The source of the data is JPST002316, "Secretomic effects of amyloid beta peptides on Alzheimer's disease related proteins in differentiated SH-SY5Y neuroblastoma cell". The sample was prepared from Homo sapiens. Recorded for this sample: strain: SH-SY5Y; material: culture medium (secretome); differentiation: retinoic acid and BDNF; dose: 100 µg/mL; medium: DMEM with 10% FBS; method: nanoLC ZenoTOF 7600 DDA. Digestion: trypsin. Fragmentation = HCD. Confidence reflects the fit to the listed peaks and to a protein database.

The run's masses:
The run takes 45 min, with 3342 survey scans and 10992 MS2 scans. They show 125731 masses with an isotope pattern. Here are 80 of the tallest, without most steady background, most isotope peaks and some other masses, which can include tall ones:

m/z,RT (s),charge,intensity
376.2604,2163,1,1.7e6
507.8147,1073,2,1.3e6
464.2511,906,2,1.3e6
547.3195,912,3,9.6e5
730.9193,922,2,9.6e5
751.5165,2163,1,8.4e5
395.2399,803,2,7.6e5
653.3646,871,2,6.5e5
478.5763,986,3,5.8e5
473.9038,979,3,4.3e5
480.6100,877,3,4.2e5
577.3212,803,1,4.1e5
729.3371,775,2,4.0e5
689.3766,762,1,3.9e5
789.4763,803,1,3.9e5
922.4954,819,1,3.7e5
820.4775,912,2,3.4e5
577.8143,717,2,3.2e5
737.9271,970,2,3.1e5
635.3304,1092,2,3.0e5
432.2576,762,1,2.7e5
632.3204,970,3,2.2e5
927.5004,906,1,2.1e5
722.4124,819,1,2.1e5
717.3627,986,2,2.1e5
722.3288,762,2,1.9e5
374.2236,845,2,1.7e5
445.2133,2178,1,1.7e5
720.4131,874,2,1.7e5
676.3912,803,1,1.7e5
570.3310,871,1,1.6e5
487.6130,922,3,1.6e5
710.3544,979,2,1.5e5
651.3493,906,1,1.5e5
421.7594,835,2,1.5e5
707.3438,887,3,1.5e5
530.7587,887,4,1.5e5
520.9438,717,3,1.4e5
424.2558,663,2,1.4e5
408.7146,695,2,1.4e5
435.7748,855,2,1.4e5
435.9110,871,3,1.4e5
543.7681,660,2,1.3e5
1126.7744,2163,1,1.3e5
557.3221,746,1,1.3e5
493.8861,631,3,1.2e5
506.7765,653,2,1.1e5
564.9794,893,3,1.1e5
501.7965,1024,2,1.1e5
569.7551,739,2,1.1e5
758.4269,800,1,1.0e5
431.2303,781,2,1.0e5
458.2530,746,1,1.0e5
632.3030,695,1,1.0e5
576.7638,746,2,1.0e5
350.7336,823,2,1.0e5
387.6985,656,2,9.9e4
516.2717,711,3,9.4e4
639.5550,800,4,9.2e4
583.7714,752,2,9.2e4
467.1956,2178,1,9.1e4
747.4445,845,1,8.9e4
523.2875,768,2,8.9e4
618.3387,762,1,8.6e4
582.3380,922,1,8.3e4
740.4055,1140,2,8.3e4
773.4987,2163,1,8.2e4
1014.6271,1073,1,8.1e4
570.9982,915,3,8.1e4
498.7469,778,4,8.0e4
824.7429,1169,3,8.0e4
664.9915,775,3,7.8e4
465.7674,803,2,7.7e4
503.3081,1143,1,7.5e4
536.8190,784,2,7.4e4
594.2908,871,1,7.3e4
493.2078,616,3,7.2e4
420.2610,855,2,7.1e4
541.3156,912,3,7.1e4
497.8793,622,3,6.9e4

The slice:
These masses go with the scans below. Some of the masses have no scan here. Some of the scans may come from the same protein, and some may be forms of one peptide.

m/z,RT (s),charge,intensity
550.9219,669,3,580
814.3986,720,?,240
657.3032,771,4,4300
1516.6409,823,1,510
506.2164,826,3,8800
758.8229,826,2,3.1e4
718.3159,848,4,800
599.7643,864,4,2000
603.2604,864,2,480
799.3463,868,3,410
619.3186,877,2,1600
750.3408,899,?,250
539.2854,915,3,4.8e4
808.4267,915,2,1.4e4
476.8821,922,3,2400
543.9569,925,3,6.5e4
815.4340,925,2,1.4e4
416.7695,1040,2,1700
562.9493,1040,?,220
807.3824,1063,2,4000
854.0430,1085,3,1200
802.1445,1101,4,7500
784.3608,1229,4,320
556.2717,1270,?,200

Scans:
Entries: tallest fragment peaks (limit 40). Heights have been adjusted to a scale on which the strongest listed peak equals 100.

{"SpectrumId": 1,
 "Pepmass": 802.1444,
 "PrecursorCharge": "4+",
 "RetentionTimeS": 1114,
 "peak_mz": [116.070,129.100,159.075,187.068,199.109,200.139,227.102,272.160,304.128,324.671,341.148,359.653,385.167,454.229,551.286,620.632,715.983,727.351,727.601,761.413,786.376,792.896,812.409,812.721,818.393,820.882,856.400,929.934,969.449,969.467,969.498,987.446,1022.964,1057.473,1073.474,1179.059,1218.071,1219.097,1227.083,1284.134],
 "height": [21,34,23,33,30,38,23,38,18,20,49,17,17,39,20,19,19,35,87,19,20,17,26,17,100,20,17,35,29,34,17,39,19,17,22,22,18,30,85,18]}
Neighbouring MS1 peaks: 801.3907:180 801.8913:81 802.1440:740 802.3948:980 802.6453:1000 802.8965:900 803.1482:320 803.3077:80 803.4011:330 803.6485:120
Assignment: unassigned

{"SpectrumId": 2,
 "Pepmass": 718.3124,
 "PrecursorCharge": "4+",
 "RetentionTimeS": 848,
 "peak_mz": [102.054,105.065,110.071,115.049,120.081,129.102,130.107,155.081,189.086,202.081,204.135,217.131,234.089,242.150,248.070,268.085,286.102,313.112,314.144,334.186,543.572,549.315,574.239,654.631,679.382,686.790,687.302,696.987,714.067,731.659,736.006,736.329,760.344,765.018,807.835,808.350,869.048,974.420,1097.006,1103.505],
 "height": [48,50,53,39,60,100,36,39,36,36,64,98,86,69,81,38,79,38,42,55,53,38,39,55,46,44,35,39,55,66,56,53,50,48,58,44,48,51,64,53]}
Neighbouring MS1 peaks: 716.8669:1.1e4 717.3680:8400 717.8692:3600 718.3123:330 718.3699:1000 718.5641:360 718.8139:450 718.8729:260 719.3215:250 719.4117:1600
Assignment: SC[Carbamidomethyl]ESNSPFPVHPGTPEC[Propionamide]C[Carbamidomethyl]THEGLEK, very weak
Explained peaks:
ion	m/z
y1-H2O	129.102
b2	248.070
imm(F)	120.081
y19^3	736.006
internal PVH	334.186
y17^3	654.631
y19^2	1103.505
imm(H)	110.071
y14^3	543.572
y20^3	765.018
imm(E)	102.054
y9^2	574.239
y11^2	687.302

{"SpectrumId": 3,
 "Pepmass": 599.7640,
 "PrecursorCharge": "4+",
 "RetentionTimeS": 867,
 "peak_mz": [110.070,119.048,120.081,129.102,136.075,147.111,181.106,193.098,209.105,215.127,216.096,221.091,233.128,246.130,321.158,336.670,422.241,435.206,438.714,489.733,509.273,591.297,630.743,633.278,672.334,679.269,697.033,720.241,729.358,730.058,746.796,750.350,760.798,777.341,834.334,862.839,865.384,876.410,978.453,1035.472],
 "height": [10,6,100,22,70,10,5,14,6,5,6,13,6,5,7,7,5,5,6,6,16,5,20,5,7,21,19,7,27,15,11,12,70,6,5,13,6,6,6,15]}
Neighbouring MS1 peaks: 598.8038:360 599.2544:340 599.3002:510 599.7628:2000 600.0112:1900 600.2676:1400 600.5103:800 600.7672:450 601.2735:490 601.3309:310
Assignment: GTDKC[Carbamidomethyl]AC[Carbamidomethyl]SNHEPYFGYSGAFK, strong
Explained peaks:
ion	m/z
imm(F)	120.081
imm(Y)	136.075
b13^2	760.798
y7	729.358
y1-H2O	129.102
b12^2	679.269
b11^2	630.743
y5	509.273
internal GY-CO	193.098
b15^2	862.839
internal GY	221.091
imm(H)	110.070
y1	147.111
y6^2	336.670
y6	672.334
internal SGA	216.096
y8	876.410
y8^2	438.714
y4	422.241
b6	633.278
y5-H2O^2	246.130
b14^2	834.334

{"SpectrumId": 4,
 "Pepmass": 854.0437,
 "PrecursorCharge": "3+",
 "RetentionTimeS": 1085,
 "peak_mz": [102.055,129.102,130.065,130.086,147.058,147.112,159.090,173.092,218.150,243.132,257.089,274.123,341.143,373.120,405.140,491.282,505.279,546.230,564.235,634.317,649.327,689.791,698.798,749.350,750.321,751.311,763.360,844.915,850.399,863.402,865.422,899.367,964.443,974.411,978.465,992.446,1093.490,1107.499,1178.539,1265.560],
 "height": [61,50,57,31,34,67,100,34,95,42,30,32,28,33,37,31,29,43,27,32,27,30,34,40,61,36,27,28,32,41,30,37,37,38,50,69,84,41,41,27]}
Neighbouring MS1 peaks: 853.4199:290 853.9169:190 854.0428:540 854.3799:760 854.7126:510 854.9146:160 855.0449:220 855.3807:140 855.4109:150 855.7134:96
Assignment: WSGFSGGAIEC[Carbamidomethyl]ETAENTEEC[Propionamide]IAK, moderate
Explained peaks:
ion	m/z
imm(W)	159.090
y2	218.150
b10	992.446
y1	147.112
imm(E)	102.055
b8	750.321
y1-H2O	129.102
y8	978.465
internal IE	243.132
b9	863.402
y9	1107.499
y10	1178.539
internal TA	173.092
b2	274.123
y5	634.317
y1-NH3	130.086
y4	505.279
y6	763.360

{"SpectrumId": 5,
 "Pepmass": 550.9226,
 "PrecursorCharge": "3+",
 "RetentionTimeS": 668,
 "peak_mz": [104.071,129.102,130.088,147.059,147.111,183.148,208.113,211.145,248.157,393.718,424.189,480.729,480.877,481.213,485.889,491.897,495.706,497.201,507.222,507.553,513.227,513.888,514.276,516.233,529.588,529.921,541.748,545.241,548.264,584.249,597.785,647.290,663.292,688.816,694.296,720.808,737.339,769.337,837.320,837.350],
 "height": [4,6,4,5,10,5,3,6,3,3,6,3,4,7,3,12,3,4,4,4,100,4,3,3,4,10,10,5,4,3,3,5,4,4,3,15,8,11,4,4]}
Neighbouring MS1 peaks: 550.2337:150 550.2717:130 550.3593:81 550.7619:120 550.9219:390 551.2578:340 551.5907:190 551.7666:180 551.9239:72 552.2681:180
Assignment: LPM[Oxidation]NKDVC[Propionamide]DEGNTK, strong
Explained peaks:
ion	m/z
y13^3	513.227
y12^2	720.808
y13^2	769.337
y1	147.111
y13-CH4SO^2	737.339
y12^3+i	481.213
y1-H2O	129.102
b2	211.145
prec-NH3^3	545.241
a2	183.148
y11^2	647.290
y7	837.350
y1-NH3	130.088
prec-CH4SO^3	529.588
y12^3	480.877
y6	663.292
y5	548.264
y2	248.157

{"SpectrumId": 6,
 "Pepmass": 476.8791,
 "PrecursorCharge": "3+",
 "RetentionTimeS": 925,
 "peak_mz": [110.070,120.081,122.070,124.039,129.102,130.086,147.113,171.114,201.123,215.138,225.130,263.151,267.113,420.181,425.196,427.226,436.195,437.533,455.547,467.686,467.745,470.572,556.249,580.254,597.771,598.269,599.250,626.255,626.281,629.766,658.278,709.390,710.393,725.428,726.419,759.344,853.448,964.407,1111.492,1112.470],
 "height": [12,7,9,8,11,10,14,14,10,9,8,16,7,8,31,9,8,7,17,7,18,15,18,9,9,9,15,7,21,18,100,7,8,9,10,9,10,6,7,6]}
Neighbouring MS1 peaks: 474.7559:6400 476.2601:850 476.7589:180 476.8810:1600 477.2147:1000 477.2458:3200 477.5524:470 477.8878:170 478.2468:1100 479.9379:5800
Assignment: no peptide assigned

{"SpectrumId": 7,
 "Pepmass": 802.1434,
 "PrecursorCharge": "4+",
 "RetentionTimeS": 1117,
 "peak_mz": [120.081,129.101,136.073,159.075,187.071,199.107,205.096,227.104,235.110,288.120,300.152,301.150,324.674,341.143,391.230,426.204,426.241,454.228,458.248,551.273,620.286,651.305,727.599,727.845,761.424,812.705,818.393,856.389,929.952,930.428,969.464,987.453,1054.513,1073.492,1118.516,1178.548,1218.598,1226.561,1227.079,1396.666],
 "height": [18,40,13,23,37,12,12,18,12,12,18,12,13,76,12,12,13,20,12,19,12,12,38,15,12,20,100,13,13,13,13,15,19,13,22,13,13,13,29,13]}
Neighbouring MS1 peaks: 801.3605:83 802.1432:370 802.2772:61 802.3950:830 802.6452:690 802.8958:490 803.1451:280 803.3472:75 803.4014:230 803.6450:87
Assignment: DAIPENLPPLTADFAEDKD[Methyl]VC[Carbamidomethyl]KNYQEAK, very weak; or DAIPENLPPLTADFAEDKDVC[Carbamidomethyl]KNYQE[Methyl]AK, very weak; or DAIPENLPPLTADFAED[Methyl]KDVC[Carbamidomethyl]KNYQEAK, very weak; or DAIPENLPPLTADFAE[Methyl]DKDVC[Carbamidomethyl]KNYQEAK, very weak
The site of the modification is ambiguous.
Explained peaks, assuming the first:
ion	m/z
y21^3	818.393
internal PEN	341.143
y1-H2O	129.101
b2	187.071
y21^2	1227.079
a2	159.075
internal IPEN	454.228
imm(F)	120.081
b3	300.152
y16^2	987.453
imm(Y)	136.073
b22-H2O^2	1218.598
y11	1396.666
y14^2	856.389
y15^2	929.952
b18^2	969.464
y18^2	1073.492
y20^2	1178.548
y15^3	620.286

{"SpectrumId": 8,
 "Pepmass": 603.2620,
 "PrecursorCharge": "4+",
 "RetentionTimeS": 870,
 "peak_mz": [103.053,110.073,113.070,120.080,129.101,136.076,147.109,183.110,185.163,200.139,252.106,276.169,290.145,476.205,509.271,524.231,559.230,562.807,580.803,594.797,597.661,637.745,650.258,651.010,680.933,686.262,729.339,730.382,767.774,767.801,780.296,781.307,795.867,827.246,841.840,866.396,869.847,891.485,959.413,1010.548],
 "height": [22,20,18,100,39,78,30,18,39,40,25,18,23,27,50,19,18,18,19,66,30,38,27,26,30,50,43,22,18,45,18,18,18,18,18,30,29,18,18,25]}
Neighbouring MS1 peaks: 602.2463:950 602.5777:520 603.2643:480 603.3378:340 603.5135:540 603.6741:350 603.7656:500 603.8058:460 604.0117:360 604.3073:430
Assignment: unknown

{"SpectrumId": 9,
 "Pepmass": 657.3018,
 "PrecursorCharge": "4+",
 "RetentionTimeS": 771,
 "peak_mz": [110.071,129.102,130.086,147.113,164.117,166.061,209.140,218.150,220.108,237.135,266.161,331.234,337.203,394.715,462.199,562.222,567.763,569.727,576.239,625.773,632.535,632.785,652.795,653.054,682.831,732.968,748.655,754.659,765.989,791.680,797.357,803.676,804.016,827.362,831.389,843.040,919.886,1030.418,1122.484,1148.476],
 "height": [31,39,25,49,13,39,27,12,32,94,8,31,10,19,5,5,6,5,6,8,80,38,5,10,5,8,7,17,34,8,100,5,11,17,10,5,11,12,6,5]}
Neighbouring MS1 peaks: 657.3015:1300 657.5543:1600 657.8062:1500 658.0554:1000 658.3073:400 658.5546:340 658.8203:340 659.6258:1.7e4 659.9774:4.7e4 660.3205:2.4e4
Assignment: VHKEC[Propionamide]C[Carbamidomethyl]HGDLLEC[Carbamidomethyl]ADDRADLAK, moderate
Explained peaks:
ion	m/z
y20^3	797.357
b2	237.135
y21^4	632.535
y1	147.113
y1-H2O	129.102
y21^4+i	632.785
b19^3	765.989
y3	331.234
imm(H)	110.071
a2	209.140
y1-NH3	130.086
y7^2	394.715
y19^3	754.659
b21^3	827.362
y2	218.150
b15^2	919.886
b20^3+i	804.016
y15^2	831.389
y6^2	337.203
prec-NH3^4	653.054
b10^2	625.773
internal HK	266.161
y10^2	567.763
y19-H2O^2	1122.484
b20^3	803.676
y21^3	843.040
prec-H2O^4	652.795
b19^2	1148.476

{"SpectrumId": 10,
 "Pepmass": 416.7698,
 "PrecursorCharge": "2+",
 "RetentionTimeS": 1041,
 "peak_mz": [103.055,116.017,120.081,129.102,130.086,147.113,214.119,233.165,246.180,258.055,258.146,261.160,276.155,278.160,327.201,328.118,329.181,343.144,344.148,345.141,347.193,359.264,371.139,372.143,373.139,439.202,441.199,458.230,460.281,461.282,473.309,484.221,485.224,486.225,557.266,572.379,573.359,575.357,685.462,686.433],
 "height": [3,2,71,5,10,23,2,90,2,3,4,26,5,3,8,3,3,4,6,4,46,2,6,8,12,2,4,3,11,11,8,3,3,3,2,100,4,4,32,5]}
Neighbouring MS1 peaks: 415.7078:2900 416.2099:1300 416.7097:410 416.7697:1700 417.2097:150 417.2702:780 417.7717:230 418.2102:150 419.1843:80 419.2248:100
Assignment: FLVNLVK, very strong
Explained peaks:
ion	m/z
y5	572.379
a2	233.165
imm(F)	120.081
y6	685.462
b2	261.160
y1	147.113
y1-NH3	130.086
y4	473.309
internal LVN	327.201
y1-H2O	129.102
y2	246.180
y3	359.264
internal VN	214.119

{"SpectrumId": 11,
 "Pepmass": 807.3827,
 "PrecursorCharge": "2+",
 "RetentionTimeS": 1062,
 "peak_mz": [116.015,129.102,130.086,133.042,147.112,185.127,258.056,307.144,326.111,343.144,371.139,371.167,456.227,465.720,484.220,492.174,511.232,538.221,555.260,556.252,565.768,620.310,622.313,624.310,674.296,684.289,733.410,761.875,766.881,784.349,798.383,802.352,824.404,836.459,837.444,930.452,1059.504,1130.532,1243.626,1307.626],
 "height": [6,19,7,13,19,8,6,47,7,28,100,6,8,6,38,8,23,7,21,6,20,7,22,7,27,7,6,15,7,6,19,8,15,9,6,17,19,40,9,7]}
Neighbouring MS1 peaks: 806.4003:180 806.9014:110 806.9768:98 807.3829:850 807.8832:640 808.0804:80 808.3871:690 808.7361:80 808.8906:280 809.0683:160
Assignment: C[Carbamidomethyl]N[Ammonia-loss]LLAEKQYGFC[Carbamidomethyl]K, moderate
Explained peaks:
ion	m/z
b3	371.139
y2	307.144
y9	1130.532
b4	484.220
a3	343.144
y5	674.296
y4	511.232
y10^2	622.313
b5	555.260
y9^2	565.768
y1-H2O	129.102
y1	147.112
prec-H2O^2	798.383
y8	1059.504
y7	930.452
a1	133.042
y10	1243.626
y6	802.352
internal LA	185.127
a4	456.227
b11	1307.626
y1-NH3	130.086
b6	684.289
y7^2	465.720
b2	258.056

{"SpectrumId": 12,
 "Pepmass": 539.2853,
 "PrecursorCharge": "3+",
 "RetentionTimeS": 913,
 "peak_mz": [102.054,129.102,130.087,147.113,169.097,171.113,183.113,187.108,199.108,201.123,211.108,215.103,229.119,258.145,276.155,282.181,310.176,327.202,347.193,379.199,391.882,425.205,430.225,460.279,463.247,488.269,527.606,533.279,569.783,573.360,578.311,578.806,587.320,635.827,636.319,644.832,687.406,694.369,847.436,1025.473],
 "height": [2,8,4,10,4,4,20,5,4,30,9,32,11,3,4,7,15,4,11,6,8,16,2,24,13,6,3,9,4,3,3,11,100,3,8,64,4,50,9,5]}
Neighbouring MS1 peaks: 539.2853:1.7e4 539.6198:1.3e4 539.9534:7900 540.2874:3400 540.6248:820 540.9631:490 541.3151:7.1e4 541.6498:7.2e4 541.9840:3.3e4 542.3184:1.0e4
Assignment: EVVDPTKC[Carbamidomethyl]NLLAEK, very strong
Explained peaks:
ion	m/z
y10^2	587.320
y11^2	644.832
y12^2	694.369
internal VD	215.103
a2	201.123
y4	460.279
b4-H2O	425.205
b3-H2O	310.176
y12^3	463.247
b2	229.119
y3	347.193
y10-NH3^2	578.806
y1	147.113
y7	847.436
b2-H2O	211.108
prec-H2O^3	533.279
y1-H2O	129.102
y11-NH3^2	636.319
y8^2	488.269
b9-H2O	1025.473
internal VD-CO	187.108
b10-H2O^2	569.783
y2	276.155
y6	687.406
internal PT	199.108
y1-NH3	130.087
internal PTK	327.202
internal PT-CO	171.113
y5	573.360
y10-H2O^2	578.311
y2-H2O	258.145
y11-H2O^2	635.827
y11^3	430.225
a1	102.054

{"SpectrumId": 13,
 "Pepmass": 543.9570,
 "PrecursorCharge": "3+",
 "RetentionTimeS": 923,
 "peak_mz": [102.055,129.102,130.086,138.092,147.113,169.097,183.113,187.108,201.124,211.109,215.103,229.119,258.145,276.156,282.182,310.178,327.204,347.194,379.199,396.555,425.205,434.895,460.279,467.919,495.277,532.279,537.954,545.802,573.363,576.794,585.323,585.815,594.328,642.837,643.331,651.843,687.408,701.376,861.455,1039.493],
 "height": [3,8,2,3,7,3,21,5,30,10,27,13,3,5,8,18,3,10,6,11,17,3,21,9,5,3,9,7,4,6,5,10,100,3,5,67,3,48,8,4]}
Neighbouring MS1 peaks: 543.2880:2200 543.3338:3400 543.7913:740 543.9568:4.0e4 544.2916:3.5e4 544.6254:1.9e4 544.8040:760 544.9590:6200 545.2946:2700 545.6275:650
Relative to scan 12, this peptide measures about 14.02 Da heavier. Recurring here: scan 12's b2, y1, y2, y3, y4, y5 and y6. Moved by the same mass, divided by the ion's charge: scan 12's y7 to 861.455, y8^2 to 495.277, y10^2 to 594.328, y11^2 to 651.843, y11^3 to 434.895.
Assignment: EVVDPTKC[Propionamide]NLLAEK, strong
Explained peaks:
ion	m/z
y10^2	594.328
y11^2	651.843
y12^2	701.376
a2	201.124
internal VD	215.103
y4	460.279
b3-H2O	310.178
b4-H2O	425.205
b2	229.119
y3	347.194
b2-H2O	211.109
y10-NH3^2	585.815
prec-H2O^3	537.954
y12^3	467.919
y7	861.455
y1-H2O	129.102
y9^2	545.802
y1	147.113
b10-H2O^2	576.794
internal VD-CO	187.108
y11-NH3^2	643.331
y8^2	495.277
y2	276.156
y10-H2O^2	585.323
b9-H2O	1039.493
y5	573.363
internal PTK	327.204
y6	687.408
y2-H2O	258.145
y11^3	434.895
a1	102.055
y11-H2O^2	642.837
y1-NH3	130.086

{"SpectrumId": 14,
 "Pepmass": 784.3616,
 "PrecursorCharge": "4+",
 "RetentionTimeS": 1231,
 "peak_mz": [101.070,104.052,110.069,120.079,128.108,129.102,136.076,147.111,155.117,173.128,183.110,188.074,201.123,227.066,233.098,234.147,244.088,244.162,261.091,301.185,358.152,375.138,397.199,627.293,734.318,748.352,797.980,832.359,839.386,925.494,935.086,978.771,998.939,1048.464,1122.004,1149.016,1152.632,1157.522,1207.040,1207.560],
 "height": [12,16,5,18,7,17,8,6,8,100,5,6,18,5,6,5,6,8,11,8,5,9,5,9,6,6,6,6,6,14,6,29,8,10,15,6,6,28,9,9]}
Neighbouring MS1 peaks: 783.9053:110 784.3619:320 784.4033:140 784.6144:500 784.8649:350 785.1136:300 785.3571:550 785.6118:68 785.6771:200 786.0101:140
Assignment: VGKGDSGQYTC[Propionamide]QATNDVGKDM[Oxidation]C[Carbamidomethyl]SAQLSVK, very weak
Protein: Titin (TTN, Q8WZ42), if the peptide is right
Explained peaks:
ion	m/z
a2	129.102
imm(M)	104.052
b21^2	1122.004
imm(Q)	101.070
b20^2	1048.464
imm(Y)	136.076
y1	147.111
b14^2	734.318
y20^3	748.352

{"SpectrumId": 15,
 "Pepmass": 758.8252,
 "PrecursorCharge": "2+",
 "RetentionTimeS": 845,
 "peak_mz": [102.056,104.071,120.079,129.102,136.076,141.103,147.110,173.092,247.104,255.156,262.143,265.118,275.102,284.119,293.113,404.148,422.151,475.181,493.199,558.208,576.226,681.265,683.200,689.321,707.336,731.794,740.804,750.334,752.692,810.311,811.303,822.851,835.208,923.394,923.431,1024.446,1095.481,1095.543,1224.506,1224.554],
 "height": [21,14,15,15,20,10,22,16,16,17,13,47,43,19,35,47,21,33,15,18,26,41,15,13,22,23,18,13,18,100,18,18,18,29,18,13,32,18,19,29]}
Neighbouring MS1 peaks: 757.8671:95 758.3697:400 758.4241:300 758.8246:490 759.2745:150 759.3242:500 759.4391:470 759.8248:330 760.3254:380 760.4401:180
Assignment: EYEATLEE[Methyl]C[Carbamidomethyl]C[Carbamidomethyl]AK, strong
Explained peaks:
ion	m/z
y6	810.311
b3-H2O	404.148
a2	265.118
b2-H2O	275.102
y5	681.265
b2	293.113
b4-H2O	475.181
y9	1095.481
y7	923.394
b5-H2O	576.226
b6	707.336
a1	102.056
b3	422.151
imm(Y)	136.076
y10	1224.506
internal AT	173.092
y1-H2O	129.102
b4	493.199
b6-H2O	689.321
y8	1024.446

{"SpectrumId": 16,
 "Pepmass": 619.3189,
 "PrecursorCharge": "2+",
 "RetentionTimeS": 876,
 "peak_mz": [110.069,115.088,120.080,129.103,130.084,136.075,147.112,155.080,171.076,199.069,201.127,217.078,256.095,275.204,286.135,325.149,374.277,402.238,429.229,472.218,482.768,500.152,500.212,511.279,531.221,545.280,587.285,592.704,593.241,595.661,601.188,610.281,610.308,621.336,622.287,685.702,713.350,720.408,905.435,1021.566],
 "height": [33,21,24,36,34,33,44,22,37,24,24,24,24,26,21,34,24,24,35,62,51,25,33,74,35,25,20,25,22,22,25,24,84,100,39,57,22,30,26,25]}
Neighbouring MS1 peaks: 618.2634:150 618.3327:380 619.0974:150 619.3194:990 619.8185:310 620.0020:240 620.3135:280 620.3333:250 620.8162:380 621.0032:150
Assignment: ESGPFVSC[Carbamidomethyl]VKK, very strong
Explained peaks:
ion	m/z
y5	621.336
prec-H2O^2	610.308
y9^2	511.279
y8^2	482.768
y1	147.112
y1-H2O	129.103
y1-NH3	130.084
b5-H2O	500.212
y6	720.408
y2	275.204
y9	1021.566
y3	374.277
imm(F)	120.080
b2-H2O	199.069
b2	217.078
b3-H2O	256.095

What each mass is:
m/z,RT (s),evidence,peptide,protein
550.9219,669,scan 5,LPM[Oxidation]NKDVC[Propionamide]DEGNTK,-
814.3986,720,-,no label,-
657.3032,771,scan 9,VHKEC[Propionamide]C[Carbamidomethyl]HGDLLEC[Carbamidomethyl]ADDRADLAK (uncertain),-
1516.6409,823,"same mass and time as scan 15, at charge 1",EYEATLEE[Methyl]C[Carbamidomethyl]C[Carbamidomethyl]AK,-
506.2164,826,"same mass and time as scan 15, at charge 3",EYEATLEE[Methyl]C[Carbamidomethyl]C[Carbamidomethyl]AK,-
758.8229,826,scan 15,EYEATLEE[Methyl]C[Carbamidomethyl]C[Carbamidomethyl]AK,-
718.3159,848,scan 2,SC[Carbamidomethyl]ESNSPFPVHPGTPEC[Propionamide]C[Carbamidomethyl]THEGLEK (only a guess),-
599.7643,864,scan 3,GTDKC[Carbamidomethyl]AC[Carbamidomethyl]SNHEPYFGYSGAFK,-
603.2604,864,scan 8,no label,-
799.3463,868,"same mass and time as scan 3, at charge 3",GTDKC[Carbamidomethyl]AC[Carbamidomethyl]SNHEPYFGYSGAFK,-
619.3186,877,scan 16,ESGPFVSC[Carbamidomethyl]VKK,-
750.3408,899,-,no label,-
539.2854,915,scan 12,EVVDPTKC[Carbamidomethyl]NLLAEK,-
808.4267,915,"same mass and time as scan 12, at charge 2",EVVDPTKC[Carbamidomethyl]NLLAEK,-
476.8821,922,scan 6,no label,-
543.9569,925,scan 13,EVVDPTKC[Propionamide]NLLAEK,-
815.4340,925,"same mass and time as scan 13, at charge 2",EVVDPTKC[Propionamide]NLLAEK,-
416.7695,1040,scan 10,FLVNLVK,-
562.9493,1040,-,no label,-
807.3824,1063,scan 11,C[Carbamidomethyl]N[Ammonia-loss]LLAEKQYGFC[Carbamidomethyl]K (uncertain),-
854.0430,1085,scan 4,WSGFSGGAIEC[Carbamidomethyl]ETAENTEEC[Propionamide]IAK (uncertain),-
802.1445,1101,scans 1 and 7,DAIPENLPPLTADFAEDKD[Methyl]VC[Carbamidomethyl]KNYQEAK (only a guess),-
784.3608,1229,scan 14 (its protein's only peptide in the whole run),VGKGDSGQYTC[Propionamide]QATNDVGKDM[Oxidation]C[Carbamidomethyl]SAQLSVK (only a guess),"TTN, if the peptide is right (rests on one peptide)"
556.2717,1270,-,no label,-